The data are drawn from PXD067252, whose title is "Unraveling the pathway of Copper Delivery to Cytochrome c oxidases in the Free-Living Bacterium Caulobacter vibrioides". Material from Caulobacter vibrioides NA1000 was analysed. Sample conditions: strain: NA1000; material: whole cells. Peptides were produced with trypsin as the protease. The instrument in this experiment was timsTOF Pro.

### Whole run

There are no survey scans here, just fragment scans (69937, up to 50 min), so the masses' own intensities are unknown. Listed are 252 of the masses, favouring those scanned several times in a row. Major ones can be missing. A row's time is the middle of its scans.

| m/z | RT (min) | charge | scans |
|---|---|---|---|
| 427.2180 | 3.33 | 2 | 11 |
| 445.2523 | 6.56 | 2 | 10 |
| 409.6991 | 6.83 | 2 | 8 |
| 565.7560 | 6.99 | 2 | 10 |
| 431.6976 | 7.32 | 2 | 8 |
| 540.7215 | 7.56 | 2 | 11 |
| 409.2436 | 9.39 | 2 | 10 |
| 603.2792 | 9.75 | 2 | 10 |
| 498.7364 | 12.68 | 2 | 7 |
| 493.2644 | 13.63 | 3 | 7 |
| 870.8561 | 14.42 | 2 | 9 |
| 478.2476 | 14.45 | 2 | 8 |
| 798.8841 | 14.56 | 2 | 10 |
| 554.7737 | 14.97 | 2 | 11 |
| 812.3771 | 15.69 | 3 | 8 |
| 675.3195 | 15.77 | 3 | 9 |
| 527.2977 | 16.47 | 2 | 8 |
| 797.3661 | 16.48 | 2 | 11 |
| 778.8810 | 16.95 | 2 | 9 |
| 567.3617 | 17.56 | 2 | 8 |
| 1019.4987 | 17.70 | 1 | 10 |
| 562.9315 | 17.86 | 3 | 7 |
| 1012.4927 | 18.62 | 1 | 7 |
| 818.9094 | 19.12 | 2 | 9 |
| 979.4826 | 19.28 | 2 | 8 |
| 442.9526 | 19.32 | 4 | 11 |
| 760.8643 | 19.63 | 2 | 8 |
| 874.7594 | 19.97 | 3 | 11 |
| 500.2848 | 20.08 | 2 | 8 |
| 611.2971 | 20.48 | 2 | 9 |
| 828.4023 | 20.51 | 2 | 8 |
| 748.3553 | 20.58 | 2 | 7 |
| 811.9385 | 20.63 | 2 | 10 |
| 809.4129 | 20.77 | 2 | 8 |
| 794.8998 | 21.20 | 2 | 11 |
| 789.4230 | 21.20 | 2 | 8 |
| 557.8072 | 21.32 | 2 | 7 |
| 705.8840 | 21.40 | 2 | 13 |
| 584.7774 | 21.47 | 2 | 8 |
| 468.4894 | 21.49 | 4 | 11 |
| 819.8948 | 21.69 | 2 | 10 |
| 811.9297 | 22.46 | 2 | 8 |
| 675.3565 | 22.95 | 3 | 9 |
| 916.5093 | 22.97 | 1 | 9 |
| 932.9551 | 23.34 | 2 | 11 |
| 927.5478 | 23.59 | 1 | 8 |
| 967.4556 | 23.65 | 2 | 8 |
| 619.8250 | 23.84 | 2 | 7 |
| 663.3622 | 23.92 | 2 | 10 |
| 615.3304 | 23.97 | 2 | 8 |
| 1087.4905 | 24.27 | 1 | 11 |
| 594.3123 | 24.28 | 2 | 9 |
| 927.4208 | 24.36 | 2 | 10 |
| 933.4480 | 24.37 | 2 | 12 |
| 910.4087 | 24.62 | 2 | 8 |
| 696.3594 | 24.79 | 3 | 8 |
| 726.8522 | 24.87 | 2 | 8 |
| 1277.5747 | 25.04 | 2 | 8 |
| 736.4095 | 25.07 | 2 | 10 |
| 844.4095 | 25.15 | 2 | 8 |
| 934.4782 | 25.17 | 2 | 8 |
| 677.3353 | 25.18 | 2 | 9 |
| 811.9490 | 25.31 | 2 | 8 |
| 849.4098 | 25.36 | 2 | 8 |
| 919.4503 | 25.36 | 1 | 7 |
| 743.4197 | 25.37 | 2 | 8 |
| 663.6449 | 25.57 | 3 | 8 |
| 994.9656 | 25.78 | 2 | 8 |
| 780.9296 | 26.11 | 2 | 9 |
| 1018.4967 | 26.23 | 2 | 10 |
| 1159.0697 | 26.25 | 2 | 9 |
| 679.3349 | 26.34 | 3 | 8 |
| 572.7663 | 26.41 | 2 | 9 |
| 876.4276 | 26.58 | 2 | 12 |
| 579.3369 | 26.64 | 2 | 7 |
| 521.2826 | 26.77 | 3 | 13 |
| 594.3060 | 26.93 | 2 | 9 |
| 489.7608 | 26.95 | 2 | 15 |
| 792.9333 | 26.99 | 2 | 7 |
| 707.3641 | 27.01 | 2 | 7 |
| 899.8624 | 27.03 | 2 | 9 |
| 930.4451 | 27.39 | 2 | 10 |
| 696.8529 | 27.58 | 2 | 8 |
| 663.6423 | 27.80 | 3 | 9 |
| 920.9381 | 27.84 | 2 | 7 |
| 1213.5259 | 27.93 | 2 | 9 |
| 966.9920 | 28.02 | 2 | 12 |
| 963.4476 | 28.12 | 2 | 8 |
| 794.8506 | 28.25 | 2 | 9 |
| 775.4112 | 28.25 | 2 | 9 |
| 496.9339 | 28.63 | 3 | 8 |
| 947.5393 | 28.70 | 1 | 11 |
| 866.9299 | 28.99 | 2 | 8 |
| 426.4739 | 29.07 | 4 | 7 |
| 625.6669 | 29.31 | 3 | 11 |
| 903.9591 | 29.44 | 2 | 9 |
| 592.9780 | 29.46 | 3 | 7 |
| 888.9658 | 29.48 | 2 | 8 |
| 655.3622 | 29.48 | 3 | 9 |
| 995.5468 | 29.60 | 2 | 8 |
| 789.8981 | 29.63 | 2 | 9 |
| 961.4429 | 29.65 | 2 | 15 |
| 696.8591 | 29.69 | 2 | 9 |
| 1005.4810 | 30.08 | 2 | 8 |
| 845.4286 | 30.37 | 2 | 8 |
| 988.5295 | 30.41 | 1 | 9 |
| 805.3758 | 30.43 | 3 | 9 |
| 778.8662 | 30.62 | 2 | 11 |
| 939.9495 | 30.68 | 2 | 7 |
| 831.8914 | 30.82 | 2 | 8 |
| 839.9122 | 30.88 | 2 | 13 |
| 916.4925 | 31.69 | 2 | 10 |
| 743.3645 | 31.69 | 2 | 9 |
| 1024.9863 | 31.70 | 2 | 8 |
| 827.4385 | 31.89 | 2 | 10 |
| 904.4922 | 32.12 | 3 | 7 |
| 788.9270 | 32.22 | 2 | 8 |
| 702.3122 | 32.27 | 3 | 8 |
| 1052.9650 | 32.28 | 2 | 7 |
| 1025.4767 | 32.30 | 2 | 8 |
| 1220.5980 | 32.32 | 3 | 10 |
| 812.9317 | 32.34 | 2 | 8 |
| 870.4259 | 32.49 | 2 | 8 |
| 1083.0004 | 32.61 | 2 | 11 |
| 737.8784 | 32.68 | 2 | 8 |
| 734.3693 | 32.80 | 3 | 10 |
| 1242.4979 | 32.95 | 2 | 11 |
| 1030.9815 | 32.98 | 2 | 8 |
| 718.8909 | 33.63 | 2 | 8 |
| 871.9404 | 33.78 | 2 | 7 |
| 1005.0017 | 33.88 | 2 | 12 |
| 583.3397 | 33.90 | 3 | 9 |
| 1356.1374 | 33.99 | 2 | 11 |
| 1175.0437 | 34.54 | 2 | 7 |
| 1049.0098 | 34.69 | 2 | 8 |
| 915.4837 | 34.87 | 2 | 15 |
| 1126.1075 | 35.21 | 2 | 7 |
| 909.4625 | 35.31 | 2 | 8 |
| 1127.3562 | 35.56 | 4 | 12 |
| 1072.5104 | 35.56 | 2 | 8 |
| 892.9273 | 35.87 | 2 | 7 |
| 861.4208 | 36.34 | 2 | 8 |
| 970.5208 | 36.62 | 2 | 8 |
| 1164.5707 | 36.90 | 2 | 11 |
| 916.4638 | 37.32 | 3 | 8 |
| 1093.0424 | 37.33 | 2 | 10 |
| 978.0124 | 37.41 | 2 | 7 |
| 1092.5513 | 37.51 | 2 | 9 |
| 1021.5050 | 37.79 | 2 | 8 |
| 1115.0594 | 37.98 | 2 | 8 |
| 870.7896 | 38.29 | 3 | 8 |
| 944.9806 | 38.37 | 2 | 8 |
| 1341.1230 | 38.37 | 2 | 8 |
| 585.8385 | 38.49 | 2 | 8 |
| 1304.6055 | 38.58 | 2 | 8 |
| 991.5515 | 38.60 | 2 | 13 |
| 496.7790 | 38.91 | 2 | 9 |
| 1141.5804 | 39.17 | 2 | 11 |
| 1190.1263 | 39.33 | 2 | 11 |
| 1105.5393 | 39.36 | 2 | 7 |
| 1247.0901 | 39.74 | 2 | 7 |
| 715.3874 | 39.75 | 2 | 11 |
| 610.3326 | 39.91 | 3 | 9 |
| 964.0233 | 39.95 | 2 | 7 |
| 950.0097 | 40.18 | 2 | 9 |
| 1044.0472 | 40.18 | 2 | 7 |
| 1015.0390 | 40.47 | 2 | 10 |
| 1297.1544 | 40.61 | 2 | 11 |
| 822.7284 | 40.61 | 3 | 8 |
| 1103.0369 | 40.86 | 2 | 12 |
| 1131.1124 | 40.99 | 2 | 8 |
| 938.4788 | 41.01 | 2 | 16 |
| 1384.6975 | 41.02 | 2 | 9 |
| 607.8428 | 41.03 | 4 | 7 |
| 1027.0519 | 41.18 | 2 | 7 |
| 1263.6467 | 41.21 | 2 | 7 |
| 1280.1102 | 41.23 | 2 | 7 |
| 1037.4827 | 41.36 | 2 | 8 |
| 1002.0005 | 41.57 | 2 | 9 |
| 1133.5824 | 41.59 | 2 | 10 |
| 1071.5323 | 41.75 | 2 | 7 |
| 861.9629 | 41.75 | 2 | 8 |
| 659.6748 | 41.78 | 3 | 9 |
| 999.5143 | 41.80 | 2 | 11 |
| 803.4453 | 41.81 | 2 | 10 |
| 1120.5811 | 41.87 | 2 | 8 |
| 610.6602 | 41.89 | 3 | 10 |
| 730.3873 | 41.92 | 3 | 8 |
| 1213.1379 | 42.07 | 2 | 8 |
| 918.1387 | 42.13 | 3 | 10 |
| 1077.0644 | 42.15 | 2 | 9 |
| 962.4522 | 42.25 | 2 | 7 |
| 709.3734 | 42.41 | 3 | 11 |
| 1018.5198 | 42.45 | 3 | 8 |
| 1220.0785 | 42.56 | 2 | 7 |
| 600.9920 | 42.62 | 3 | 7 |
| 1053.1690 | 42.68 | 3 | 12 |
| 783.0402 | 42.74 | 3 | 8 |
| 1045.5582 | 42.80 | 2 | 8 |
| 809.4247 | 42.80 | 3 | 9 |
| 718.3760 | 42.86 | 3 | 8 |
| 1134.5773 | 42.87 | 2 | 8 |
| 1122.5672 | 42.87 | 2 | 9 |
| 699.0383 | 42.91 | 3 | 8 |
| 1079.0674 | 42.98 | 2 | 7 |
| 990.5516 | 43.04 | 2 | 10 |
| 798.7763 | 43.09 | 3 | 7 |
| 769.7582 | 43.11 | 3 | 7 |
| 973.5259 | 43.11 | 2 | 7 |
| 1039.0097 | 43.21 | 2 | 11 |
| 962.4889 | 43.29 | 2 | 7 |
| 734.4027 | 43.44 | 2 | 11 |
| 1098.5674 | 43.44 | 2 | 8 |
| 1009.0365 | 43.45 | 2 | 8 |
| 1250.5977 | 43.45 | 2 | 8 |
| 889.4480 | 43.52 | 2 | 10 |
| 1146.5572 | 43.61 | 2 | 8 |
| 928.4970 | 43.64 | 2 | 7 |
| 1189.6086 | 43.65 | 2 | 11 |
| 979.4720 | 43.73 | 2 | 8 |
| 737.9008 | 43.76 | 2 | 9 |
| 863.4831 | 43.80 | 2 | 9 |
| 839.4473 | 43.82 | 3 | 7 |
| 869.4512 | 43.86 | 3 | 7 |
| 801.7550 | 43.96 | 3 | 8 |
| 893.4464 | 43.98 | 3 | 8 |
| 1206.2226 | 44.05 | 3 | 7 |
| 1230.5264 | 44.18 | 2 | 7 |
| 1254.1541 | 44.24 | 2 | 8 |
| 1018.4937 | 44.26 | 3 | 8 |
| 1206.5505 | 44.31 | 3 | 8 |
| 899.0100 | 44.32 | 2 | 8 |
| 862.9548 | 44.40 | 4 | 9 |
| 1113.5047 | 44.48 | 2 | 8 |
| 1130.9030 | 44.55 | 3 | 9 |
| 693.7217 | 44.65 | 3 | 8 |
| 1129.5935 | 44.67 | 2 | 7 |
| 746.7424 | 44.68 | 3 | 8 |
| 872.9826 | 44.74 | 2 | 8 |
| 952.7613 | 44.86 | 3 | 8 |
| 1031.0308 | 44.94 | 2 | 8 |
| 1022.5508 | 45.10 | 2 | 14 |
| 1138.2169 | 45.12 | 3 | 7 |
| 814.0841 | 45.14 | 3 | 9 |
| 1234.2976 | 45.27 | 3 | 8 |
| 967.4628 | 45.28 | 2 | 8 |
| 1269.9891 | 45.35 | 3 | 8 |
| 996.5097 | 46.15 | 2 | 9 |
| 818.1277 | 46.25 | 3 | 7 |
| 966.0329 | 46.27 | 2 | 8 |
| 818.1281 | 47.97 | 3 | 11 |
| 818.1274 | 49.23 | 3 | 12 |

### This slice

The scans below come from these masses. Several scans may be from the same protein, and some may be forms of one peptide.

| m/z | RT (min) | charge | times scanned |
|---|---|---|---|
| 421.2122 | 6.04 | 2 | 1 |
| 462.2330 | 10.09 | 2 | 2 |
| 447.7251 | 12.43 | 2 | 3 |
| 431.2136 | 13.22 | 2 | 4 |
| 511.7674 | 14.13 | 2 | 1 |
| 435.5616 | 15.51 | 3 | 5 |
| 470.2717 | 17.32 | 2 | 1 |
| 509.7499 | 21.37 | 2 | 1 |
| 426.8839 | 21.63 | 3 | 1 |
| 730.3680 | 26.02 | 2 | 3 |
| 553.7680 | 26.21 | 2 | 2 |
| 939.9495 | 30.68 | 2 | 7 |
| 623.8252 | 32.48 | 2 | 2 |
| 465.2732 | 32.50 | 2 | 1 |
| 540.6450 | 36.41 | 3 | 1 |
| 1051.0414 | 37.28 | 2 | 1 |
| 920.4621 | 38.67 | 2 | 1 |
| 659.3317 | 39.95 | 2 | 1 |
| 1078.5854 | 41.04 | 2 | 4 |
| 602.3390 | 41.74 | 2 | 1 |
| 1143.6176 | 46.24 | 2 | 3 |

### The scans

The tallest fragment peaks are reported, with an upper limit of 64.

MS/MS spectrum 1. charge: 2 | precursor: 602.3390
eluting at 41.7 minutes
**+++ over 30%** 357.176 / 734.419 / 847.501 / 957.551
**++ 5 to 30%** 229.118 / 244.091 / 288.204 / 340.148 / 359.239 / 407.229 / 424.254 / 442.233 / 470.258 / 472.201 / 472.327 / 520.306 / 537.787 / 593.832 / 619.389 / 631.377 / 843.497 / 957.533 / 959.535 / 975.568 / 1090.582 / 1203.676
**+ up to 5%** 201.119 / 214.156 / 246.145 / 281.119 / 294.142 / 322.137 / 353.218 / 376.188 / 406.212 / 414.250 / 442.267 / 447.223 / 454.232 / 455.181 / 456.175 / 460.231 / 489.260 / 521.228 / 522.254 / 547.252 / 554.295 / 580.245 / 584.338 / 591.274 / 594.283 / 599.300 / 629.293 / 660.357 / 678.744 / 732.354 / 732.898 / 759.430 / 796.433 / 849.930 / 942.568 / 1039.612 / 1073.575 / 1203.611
Possible peptides:
* IDQLDFIALR (prob. 0.99)
Assignments: y(6) (734.419) | y(8)-H2O (957.551) | y(7) (847.501) | b(3) (357.176) | y(8) (975.568) | y(5) (619.389) | y(9) (1090.582) | y(4) (472.327) | y(3) (359.239) | p (1203.676) | b(2) (229.118) | y(2) (288.204) | y(7)++ (424.254) | b(4) (470.258) | b(3)-NH3 (340.148) | p-NH3++ (593.832) | int DQ (244.091) | int DQLD (472.201) | a(4) (442.267) | b(6) (732.354) | int LDF (376.188) | int DFIA (447.223)

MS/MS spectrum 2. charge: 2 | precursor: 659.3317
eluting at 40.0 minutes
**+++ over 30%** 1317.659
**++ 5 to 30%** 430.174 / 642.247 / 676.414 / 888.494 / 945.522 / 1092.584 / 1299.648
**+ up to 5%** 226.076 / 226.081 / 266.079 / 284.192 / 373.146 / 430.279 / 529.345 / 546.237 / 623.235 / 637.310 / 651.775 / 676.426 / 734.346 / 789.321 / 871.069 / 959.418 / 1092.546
Possible peptides:
* QD[-18.0106]FGPDFVALAR (prob. 0.90)
Assignments: p (1317.659) | y(9) (945.522) | y(10) (1092.584) | b(6) (642.247) | y(8) (888.494) | b(4) (430.174) | y(6) (676.414) | b(3) (373.146) | b(7) (789.321) | y(5) (529.345) | b(9) (959.418) | b(2) (226.081) | y(4) (430.279)

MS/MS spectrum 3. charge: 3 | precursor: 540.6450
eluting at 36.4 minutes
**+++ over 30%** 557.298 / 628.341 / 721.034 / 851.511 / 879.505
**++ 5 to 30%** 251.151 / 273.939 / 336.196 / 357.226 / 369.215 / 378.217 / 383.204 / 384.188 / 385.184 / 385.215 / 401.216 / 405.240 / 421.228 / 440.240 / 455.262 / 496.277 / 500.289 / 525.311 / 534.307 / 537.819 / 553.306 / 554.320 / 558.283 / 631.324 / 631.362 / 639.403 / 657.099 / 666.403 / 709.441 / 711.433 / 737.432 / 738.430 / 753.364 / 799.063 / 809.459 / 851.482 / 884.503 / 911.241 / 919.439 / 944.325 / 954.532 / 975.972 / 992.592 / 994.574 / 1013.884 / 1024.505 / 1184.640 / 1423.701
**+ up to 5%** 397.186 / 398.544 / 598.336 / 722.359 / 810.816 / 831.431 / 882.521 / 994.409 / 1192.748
Possible peptides:
* IDRPAIAAALAGVPER (prob. 0.99)
Assignments: y(5) (557.298) | y(6) (628.341) | a(9) (851.511) | b(9) (879.505) | b(7)++ (369.215) | y(3) (401.216) | y(3)-NH3 (384.188) | y(4) (500.289) | b(5) (553.306) | y(11)-H2O++ (525.311) | b(10) (992.592) | b(3) (385.215) | b(7) (737.432) | y(10) (954.532) | a(3) (357.226) | y(11)++ (534.307) | b(6) (666.403) | y(3)-H2O (383.204)

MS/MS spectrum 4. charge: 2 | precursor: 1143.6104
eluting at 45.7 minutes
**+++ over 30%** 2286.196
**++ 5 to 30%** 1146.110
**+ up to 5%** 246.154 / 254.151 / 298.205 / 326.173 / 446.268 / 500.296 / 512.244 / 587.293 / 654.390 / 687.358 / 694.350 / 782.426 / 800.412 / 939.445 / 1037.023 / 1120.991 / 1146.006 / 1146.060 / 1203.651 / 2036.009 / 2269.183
Possible peptides:
* LTEELTIVNAALWDIEDGKR (prob. 0.60)
Assignments: p (2286.196) | b(7)-H2O (782.426) | b(6) (687.358) | b(3)-H2O (326.173) | y(12)++ (694.350)

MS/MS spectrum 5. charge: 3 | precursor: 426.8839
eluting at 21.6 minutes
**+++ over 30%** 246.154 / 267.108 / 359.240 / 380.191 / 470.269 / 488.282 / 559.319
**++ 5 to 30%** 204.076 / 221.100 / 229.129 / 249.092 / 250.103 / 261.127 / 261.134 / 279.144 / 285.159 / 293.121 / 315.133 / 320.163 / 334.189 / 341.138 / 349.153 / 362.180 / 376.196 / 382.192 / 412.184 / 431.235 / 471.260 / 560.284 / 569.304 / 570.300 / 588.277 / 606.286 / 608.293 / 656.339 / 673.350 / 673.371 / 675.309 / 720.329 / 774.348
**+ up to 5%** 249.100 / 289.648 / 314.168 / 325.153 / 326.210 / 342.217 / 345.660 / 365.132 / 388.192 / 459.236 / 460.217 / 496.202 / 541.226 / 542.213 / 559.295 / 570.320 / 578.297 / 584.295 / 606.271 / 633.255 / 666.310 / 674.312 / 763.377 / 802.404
Possible peptides:
* EHLPENAEIAR (prob. 0.99)
Assignments: b(3) (380.191) | y(3) (359.240) | y(4) (488.282) | b(2) (267.108) | y(5) (559.319) | y(4)-H2O (470.269) | y(2) (246.154) | b(3)-H2O (362.180) | b(6) (720.329) | b(5) (606.286) | y(4)-NH3 (471.260) | b(5)-H2O (588.277) | y(6)-NH3 (656.339) | y(2)-NH3 (229.129) | int PENA (412.184) | int AEI (314.168) | b(2)-H2O (249.100) | b(4)-H2O (459.236) | int PENAE (541.226) | y(7) (802.404)

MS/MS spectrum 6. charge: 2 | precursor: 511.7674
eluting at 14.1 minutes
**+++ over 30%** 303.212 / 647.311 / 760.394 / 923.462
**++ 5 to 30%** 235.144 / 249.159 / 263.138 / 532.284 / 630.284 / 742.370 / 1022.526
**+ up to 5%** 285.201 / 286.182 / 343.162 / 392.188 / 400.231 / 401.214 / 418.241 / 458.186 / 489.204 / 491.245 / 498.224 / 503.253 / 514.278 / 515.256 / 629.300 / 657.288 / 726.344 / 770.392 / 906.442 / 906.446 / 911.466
Possible peptides:
* VYIDNDKR (prob. 0.99)
Assignments: y(6) (760.394) | y(5) (647.311) | y(7) (923.462) | y(2) (303.212) | y(4) (532.284) | y(5)-NH3 (630.284) | a(2) (235.144) | p (1022.526) | b(2) (263.138) | y(4)-NH3 (515.256) | y(3) (418.241) | p-NH3++ (503.253) | int IDND (458.186) | y(7)-NH3 (906.442) | y(4)-H2O (514.278) | y(2)-H2O (285.201) | int IDN (343.162) | b(4) (491.245) | y(3)-NH3 (401.214) | y(2)-NH3 (286.182) | y(3)-H2O (400.231) | y(5)-H2O (629.300)

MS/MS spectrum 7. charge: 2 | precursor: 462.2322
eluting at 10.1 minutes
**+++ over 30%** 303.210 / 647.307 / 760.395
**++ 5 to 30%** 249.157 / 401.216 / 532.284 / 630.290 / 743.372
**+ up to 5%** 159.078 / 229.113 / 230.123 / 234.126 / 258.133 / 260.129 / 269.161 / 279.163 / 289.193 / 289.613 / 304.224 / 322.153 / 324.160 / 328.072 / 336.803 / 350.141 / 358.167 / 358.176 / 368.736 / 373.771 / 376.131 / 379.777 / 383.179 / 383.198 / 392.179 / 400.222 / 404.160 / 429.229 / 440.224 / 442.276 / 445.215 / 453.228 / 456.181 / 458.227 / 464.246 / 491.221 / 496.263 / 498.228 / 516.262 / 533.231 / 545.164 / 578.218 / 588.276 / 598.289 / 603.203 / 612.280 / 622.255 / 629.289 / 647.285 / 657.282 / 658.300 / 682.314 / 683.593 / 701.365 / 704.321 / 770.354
Relative to scan 6, this peptide measures about 99.07 Da lighter. The peaks in common include scan 6's y(2), y(4), y(5) and y(6). Shifted by that mass: that scan's b(4) to 392.179 (b(3) here).
Possible peptides:
* YIDNDKR (prob. 0.85)
Assignments: y(5) (647.307) | y(2) (303.210) | y(6) (760.395) | y(4) (532.284) | a(2) (249.157) | y(6)-NH3 (743.372) | y(5)-NH3 (630.290) | y(3)-NH3 (401.216) | p-H2O++ (453.228) | b(3) (392.179) | y(4)-NH3++ (258.133) | y(5)++ (324.160) | y(5)-H2O (629.289)

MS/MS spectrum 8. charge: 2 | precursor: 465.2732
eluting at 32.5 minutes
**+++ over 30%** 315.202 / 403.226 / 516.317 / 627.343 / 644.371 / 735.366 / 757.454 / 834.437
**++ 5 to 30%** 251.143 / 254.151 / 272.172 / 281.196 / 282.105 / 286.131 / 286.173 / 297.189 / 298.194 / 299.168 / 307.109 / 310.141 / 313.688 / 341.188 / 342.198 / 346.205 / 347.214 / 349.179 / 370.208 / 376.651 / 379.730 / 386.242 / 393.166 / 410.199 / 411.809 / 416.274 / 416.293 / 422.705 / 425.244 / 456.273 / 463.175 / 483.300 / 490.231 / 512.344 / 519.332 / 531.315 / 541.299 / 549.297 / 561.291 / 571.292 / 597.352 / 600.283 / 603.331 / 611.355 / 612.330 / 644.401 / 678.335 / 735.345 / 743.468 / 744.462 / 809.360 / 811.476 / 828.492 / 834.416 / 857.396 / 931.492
Possible peptides:
* TALQLGAGAK (prob. 0.99)
Assignments: y(8) (757.454) | y(7) (644.371) | y(6) (516.317) | y(5) (403.226) | y(7)-NH3 (627.343) | y(9) (828.492) | int QLGA (370.208) | y(4) (346.205) | int QLG (299.168) | p-H2O++ (456.273) | y(9)-NH3 (811.476) | b(3) (286.173)

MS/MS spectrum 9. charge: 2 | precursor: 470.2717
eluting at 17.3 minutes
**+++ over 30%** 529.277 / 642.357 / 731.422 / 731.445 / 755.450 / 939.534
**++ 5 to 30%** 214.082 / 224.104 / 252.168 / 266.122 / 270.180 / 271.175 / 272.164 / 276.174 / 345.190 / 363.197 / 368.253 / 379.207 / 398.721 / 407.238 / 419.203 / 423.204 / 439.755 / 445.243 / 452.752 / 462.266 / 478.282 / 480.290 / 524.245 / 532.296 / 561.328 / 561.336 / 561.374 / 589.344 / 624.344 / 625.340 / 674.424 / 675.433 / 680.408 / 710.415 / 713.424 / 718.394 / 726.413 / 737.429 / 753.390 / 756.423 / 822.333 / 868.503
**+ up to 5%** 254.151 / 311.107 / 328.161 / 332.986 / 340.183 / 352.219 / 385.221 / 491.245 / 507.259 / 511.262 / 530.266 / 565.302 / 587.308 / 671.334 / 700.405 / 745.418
Possible peptides:
* AHGLVVTSR (prob. 0.99)
Assignments: y(7) (731.445) | p (939.534) | y(8) (868.503) | y(4) (462.266) | y(6) (674.424) | y(3) (363.197) | b(4) (379.207) | int HGLV (407.238) | y(4)-NH3 (445.243) | y(7)-H2O (713.424) | y(5) (561.336) | b(5) (478.282) | y(5)-H2O++ (272.164) | b(3) (266.122) | int GLV (270.180) | y(3)-H2O (345.190)

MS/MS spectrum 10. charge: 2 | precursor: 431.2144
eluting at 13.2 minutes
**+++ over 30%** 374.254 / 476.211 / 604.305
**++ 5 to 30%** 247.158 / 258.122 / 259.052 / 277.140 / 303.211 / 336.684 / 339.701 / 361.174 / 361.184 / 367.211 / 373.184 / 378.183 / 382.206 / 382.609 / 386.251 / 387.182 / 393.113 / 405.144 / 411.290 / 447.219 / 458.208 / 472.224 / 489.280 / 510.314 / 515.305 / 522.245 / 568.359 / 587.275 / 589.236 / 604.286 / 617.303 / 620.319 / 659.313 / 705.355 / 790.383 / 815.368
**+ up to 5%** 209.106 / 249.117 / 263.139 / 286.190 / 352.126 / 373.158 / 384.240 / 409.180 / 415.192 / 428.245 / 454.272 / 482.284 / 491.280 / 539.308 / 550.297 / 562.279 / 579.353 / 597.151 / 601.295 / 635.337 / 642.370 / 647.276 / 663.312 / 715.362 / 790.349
Possible peptides:
* AWDDARK (prob. 0.99)
Assignments: y(5) (604.305) | y(3) (374.254) | y(4) (489.280) | b(2) (258.122) | y(6)-NH3++ (387.182) | y(6) (790.383) | y(5)-NH3 (587.275) | y(2) (303.211) | y(2)-NH3 (286.190)

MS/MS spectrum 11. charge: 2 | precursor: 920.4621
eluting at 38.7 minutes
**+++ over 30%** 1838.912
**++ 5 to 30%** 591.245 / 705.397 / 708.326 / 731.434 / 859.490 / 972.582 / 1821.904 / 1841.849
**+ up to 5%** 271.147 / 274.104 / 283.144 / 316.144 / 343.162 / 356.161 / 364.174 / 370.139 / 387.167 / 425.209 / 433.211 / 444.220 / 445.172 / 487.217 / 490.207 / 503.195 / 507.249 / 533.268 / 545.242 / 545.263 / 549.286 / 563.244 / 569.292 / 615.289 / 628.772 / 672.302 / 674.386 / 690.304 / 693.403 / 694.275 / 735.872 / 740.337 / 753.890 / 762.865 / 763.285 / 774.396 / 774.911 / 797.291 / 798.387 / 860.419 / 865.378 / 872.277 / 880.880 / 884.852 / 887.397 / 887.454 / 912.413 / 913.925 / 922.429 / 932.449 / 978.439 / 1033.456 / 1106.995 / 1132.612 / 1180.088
Possible peptides:
* YETGASVC[+57.0215]IGAGVVESLK (prob. 0.90)
Assignments: y(9) (859.490) | b(6)-H2O (591.245) | y(7) (731.434) | y(10) (972.582) | b(7) (708.326) | y(11) (1132.612) | b(7)-H2O (690.304)

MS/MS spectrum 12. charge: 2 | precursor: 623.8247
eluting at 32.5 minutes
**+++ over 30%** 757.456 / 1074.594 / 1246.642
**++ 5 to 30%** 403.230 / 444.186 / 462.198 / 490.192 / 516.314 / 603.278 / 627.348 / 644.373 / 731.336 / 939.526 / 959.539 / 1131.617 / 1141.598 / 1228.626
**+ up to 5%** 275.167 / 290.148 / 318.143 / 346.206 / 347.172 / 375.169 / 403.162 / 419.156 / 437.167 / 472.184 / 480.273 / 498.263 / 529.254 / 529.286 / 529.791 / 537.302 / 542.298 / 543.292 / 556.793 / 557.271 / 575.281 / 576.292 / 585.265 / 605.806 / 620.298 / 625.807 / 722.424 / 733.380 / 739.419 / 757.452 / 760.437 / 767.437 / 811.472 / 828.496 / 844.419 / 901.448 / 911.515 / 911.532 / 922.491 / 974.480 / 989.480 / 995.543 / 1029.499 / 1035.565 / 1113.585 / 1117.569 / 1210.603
Relative to scan 8, this peptide measures about 317.10 Da heavier. Shared peaks include that scan's y(4), y(5), y(6), y(7), y(8) and y(9). Shifted by that mass: scan 8's b(3) to 603.278 (b(6) here).
Possible peptides:
* DGYT[-18.0106]ALQLGAGAK (prob. 0.85)
Assignments: p (1246.642) | y(11) (1074.594) | y(8) (757.456) | y(7) (644.373) | a(5) (462.198) | y(12) (1131.617) | y(5) (403.230) | y(6) (516.314) | b(5) (490.192) | b(6) (603.278) | b(7) (731.336) | y(7)-NH3 (627.348) | y(10) (911.532) | b(5)-H2O (472.184) | y(4) (346.206) | b(8) (844.419) | y(9) (828.496) | a(6) (575.281) | b(9) (901.448) | y(9)-NH3 (811.472) | b(6)-H2O (585.265) | int GYT[-18.0106]A (375.169) | int YT[-18.0106]A (318.143) | b(11) (1029.499) | b(4) (419.156) | y(11)-NH3++ (529.286)

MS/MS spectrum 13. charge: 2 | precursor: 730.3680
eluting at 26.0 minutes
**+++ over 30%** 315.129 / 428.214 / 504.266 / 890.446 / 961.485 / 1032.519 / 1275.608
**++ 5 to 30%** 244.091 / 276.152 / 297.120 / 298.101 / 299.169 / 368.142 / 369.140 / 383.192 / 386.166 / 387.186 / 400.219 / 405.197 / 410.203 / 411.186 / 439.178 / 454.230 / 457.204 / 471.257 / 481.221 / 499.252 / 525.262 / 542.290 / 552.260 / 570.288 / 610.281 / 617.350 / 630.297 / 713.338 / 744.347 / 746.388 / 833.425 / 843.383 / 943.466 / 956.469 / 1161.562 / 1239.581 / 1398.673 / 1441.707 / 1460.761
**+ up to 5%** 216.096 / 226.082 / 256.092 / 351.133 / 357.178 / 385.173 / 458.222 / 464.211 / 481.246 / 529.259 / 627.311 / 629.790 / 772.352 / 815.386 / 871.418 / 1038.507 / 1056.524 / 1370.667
Possible peptides:
* AINEAAGSEIVEEK (prob. 0.99)
Assignments: y(8) (890.446) | y(10) (1032.519) | y(9) (961.485) | y(12) (1275.608) | b(4) (428.214) | y(4) (504.266) | int NEA (315.129) | b(5) (499.252) | int NEAA (386.166) | y(7) (833.425) | b(6) (570.288) | y(11) (1161.562) | int NE (244.091) | y(3) (405.197) | y(6) (746.388) | y(3)-H2O (387.186) | y(5) (617.350) | b(3) (299.169) | y(2) (276.152) | b(4)-NH3 (411.186) | int NEA-H2O (297.120) | y(9)-H2O (943.466) | b(7)-NH3 (610.281) | a(5) (471.257) | a(4) (400.219) | a(6) (542.290) | b(10) (956.469) | b(4)-H2O (410.203) | y(12)-NH3++ M+1 (630.297) | b(9) (843.383) | int NE-H2O (226.082) | int AGS (216.096) | a(9) (815.386) | y(13)-H2O (1370.667) | y(12)-NH3++ (629.790) | y(9)++ (481.246) | b(7) (627.311) | int INE (357.178) | b(11)-NH3 (1038.507)

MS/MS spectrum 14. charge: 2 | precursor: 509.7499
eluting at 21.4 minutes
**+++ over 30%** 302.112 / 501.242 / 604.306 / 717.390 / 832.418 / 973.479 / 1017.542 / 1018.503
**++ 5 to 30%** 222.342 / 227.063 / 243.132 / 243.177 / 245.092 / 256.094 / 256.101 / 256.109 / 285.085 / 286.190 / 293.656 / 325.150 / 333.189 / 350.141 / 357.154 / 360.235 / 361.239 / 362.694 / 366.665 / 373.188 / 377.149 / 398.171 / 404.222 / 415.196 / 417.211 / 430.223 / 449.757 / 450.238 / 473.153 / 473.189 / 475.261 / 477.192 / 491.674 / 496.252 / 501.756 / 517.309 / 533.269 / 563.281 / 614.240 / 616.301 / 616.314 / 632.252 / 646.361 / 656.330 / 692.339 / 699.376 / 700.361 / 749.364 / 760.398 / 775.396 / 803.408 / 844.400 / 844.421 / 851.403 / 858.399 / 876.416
Possible peptides:
* WDIEDGKR (prob. 0.99)
Assignments: p-NH3++ (501.242) | y(7) (832.418) | y(5) (604.306) | y(6) (717.390) | b(2) (302.112) | y(4) (475.261) | int DIED (473.189) | b(3) (415.196) | y(6)-H2O (699.376) | y(5)-H2O++ (293.656) | y(3) (360.235) | y(6)-NH3 (700.361) | y(2)-NH3 (286.190)

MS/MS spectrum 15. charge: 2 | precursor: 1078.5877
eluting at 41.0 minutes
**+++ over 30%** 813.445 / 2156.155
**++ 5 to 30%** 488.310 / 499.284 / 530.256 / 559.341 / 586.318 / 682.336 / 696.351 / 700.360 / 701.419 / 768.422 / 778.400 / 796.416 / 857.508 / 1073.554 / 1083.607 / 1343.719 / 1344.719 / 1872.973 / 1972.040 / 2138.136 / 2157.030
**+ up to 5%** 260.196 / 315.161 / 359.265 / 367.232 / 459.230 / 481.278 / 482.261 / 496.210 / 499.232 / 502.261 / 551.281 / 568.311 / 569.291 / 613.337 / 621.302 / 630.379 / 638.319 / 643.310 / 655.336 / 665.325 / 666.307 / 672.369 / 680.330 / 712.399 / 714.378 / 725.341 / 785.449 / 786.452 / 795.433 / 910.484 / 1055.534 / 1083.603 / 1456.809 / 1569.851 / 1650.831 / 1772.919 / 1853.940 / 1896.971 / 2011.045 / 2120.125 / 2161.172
Possible peptides:
* ALVTNSNLPYPEGVAAAEVLK (prob. 0.99)
Assignments: p (2156.155) | b(8) (813.445) | b(8)-NH3 (796.416) | y(13) M+1 (1344.719) | y(13) (1343.719) | b(7) (700.360) | y(18) (1872.973) | y(7) (701.419) | y(9) (857.508) | b(10) (1073.554) | y(5) (559.341) | y(19) (1972.040) | b(6) (586.318) | b(5) (499.284) | y(4) (488.310) | b(6)-NH3 (569.291) | y(14) (1456.809) | y(6) (630.379) | y(13)++ (672.369) | b(8)-H2O (795.433) | b(6)-H2O (568.311) | a(8) (785.449) | b(10)-H2O (1055.534) | y(2) (260.196) | b(9) (910.484) | y(11) (1083.603) | b(5)-H2O (481.278) | b(19) (1896.971) | b(5)-NH3 (482.261) | b(4)-H2O (367.232) | y(3) (359.265) | int PYPEGV (643.310) | b(17)-H2O (1650.831)

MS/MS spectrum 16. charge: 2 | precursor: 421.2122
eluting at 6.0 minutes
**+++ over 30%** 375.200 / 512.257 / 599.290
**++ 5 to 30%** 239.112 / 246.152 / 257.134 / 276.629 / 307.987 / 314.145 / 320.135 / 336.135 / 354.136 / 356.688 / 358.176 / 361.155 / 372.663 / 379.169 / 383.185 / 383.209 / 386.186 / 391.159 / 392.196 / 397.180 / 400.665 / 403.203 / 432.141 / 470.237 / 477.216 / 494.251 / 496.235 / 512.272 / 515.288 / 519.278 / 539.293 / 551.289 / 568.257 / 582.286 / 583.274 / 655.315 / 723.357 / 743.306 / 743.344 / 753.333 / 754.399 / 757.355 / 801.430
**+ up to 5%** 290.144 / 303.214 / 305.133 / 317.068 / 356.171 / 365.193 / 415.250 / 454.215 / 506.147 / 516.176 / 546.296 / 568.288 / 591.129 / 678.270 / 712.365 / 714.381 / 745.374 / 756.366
Possible peptides:
* ELSHEAR (prob. 0.98)
Assignments: y(5) (599.290) | y(3) (375.200) | y(4) (512.257) | y(6)++ (356.688) | y(3)-NH3 (358.176) | y(4)-H2O (494.251) | y(2) (246.152) | y(6) (712.365)

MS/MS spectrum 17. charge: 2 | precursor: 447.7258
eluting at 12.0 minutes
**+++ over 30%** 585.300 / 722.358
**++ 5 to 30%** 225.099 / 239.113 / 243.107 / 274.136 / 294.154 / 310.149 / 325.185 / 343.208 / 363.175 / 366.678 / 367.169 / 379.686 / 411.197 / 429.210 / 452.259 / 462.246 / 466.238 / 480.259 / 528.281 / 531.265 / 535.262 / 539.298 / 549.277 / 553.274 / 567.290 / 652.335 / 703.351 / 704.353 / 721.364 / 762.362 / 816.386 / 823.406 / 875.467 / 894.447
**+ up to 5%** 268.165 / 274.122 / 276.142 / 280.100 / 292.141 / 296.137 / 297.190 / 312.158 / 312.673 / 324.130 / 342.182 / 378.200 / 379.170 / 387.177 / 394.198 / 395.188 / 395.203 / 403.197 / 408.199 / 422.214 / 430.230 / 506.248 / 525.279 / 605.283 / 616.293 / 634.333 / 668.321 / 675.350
Possible peptides:
* ATHGVSVSH (prob. 0.99)
Assignments: y(7) (722.358) | y(6) (585.300) | y(6)-H2O (567.290) | y(2) (243.107) | y(4) (429.210) | b(6)-H2O (535.262) | b(6) (553.274) | b(3) (310.149) | p (894.447) | y(7)-H2O (704.353) | b(5) (466.238) | y(5) (528.281) | y(8) (823.406) | b(4) (367.169) | int TH (239.113) | int HGV (294.154) | y(2)-H2O (225.099) | b(8)-H2O (721.364) | y(4)-H2O (411.197) | b(7) (652.335) | int THGV (395.203) | b(7)-H2O (634.333) | a(6) (525.279) | b(3)-H2O (292.141) | y(3) (342.182) | y(8)-H2O++ (403.197) | int THG (296.137)

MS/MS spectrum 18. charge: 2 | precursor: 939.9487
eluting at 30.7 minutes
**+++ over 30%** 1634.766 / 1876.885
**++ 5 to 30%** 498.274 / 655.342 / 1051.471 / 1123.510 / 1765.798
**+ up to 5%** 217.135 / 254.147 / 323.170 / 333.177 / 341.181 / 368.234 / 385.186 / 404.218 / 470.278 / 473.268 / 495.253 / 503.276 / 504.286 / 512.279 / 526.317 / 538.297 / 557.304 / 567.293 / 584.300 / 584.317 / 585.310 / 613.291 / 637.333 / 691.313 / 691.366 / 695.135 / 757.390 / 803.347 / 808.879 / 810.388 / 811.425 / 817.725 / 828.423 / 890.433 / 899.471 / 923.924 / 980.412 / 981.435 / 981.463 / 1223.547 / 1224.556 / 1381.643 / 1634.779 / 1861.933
Possible peptides:
* IMPGVSATAAC[+57.0215]ESTVADAK (prob. 0.99)
Assignments: y(17) (1634.766) | b(5) (498.274) | y(10) (1051.471) | y(18) (1765.798) | y(4) (404.218) | y(12) M+1 (1224.556) | int PGVS (341.181) | int PGV (254.147) | y(14) (1381.643) | b(9) (828.423) | y(12) (1223.547) | b(6) (585.310) | y(3) (333.177) | y(14)++ (691.313) | y(7) (691.366) | y(17)-H2O++ (808.879) | b(8) (757.390) | b(6)-H2O (567.293) | a(5) (470.278) | y(5) (503.276) | b(10) (899.471) | a(2) (217.135)

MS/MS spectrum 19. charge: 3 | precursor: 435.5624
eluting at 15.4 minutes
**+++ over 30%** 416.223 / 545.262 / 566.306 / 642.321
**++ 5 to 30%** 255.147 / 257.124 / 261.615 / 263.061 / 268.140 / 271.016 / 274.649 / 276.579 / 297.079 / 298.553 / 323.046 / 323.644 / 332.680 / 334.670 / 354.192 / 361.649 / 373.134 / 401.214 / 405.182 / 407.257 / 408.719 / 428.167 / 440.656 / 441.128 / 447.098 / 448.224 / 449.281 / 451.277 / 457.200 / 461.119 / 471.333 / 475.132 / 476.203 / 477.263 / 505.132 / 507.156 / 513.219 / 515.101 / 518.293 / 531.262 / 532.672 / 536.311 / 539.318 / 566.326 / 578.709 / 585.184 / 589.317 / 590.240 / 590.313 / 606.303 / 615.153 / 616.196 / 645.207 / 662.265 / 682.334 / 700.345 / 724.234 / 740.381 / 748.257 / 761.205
Possible peptides:
* AGRPPSPPESGPR (prob. 0.90)
Assignments: y(6) (642.321) | y(5) (545.262) | b(6) (566.306) | y(4) (416.223) | b(6)-H2O++ (274.649) | b(3)-NH3 (268.140) | y(2)-NH3 (255.147)

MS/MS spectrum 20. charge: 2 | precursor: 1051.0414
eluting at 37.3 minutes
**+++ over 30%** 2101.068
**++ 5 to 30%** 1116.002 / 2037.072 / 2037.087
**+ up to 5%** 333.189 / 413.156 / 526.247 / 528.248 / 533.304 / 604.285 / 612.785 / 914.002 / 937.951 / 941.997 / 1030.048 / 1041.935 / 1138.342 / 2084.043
Possible peptides:
* M[+15.9949]AGHLGQETVTTLNVTVWK (prob. 0.90)
Assignments: p (2101.068) | b(4) (413.156) | y(2) (333.189) | y(17)++ (941.997) | b(5) (526.247) | y(4) (533.304) | b(12)-H2O++ (612.785)

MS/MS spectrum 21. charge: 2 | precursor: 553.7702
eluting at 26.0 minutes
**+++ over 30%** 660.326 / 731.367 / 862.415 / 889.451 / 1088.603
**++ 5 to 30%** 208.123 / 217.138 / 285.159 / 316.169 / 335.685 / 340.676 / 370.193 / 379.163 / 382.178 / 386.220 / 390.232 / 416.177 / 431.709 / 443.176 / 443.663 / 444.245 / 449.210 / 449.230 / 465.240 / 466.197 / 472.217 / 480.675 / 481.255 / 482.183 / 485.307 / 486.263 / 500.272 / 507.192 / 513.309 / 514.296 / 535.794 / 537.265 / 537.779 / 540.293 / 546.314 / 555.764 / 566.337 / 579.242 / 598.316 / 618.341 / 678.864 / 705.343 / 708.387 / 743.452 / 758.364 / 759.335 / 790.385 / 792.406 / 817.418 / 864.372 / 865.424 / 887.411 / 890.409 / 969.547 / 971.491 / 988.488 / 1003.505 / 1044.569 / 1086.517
Possible peptides:
* MLMADTTAPR (prob. 0.90)
Assignments: y(8) (862.415) | y(7) (731.367) | y(6) (660.326) | a(2) (217.138) | y(8)++ (431.709) | int LMA (316.169)

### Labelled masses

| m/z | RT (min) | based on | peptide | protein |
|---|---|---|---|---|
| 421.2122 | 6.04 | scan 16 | ELSHEAR | Cytosolic protein (A0A0H3C6T2) |
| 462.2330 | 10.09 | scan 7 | YIDNDKR | Uncharacterized protein (A0A0H3C938) |
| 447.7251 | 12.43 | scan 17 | ATHGVSVSH | rplC |
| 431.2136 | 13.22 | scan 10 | AWDDARK | Zn-dependent hydrolase, glyoxalase II family (A0A0H3C6Y7) |
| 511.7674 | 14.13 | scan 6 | VYIDNDKR | Uncharacterized protein (A0A0H3C938) |
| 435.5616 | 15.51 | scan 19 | AGRPPSPPESGPR | Zn-dependent hydrolase, glyoxalase II family (A0A0H3C6Y7) |
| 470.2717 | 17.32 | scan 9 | AHGLVVTSR | ADP-heptose:LPS heptosyltransferase (A0A0H3CD77) |
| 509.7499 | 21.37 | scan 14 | WDIEDGKR | Uncharacterized protein (A0A0H3C938) |
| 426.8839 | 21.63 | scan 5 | EHLPENAEIAR | Uncharacterized protein (A0A0H3C938) |
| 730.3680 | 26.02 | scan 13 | AINEAAGSEIVEEK | Uncharacterized protein (A0A0H3C938) |
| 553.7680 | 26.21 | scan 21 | MLMADTTAPR | Oligopeptide transporter (A0A0H3CBB6) |
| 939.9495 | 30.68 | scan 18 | IMPGVSATAAC[+57.0215]ESTVADAK | Zn-dependent hydrolase, glyoxalase II family (A0A0H3C6Y7) |
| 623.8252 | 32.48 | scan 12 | DGYT[-18.0106]ALQLGAGAK | rplC |
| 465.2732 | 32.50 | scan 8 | TALQLGAGAK | rplC |
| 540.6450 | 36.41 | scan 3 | IDRPAIAAALAGVPER | ADP-heptose:LPS heptosyltransferase (A0A0H3CD77) |
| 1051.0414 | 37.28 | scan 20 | M[+15.9949]AGHLGQETVTTLNVTVWK | rplC |
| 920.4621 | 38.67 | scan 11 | YETGASVC[+57.0215]IGAGVVESLK | Zn-dependent hydrolase, glyoxalase II family (A0A0H3C6Y7) |
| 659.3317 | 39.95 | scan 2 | QD[-18.0106]FGPDFVALAR | Uncharacterized protein (A0A0H3C938) |
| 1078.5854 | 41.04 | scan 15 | ALVTNSNLPYPEGVAAAEVLK | Oligopeptide transporter (A0A0H3CBB6) |
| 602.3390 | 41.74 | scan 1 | IDQLDFIALR | Zn-dependent hydrolase, glyoxalase II family (A0A0H3C6Y7) |
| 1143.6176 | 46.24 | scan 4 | LTEELTIVNAALWDIEDGKR (uncertain) | Uncharacterized protein (A0A0H3C938), if the peptide is right |

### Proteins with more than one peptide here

- Scans 1, 10, 11, 18 and 19: 5 peptides of Zn-dependent hydrolase, glyoxalase II family (CCNA_00483, A0A0H3C6Y7). These scans cover residues 85-102, 184-190, 200-218, 228-237 and 260-272 of its 281 residues.
- Scans 2, 5, 6, 7, 13 and 14: 6 peptides of Uncharacterized protein (CCNA_01929, A0A0H3C938). These scans cover residues 48-58, 71-78, 84-95, 97-104 and 110-123 of its 134 residues. Scan 4 may belong here too.
- Scans 3 and 9: 2 peptides of ADP-heptose:LPS heptosyltransferase (CCNA_03416, A0A0H3CD77). These scans cover residues 101-116 and 154-162 of its 333 residues.
- Scans 8, 12, 17 and 20: 4 peptides of Large ribosomal subunit protein uL3 (rplC, Q9A8V3). These scans cover residues 49-61, 138-146 and 167-185 of its 255 residues.
- Scans 15 and 21: 2 peptides of Oligopeptide transporter (CCNA_02729, A0A0H3CBB6). These scans cover residues 1-10 and 126-146 of its 666 residues.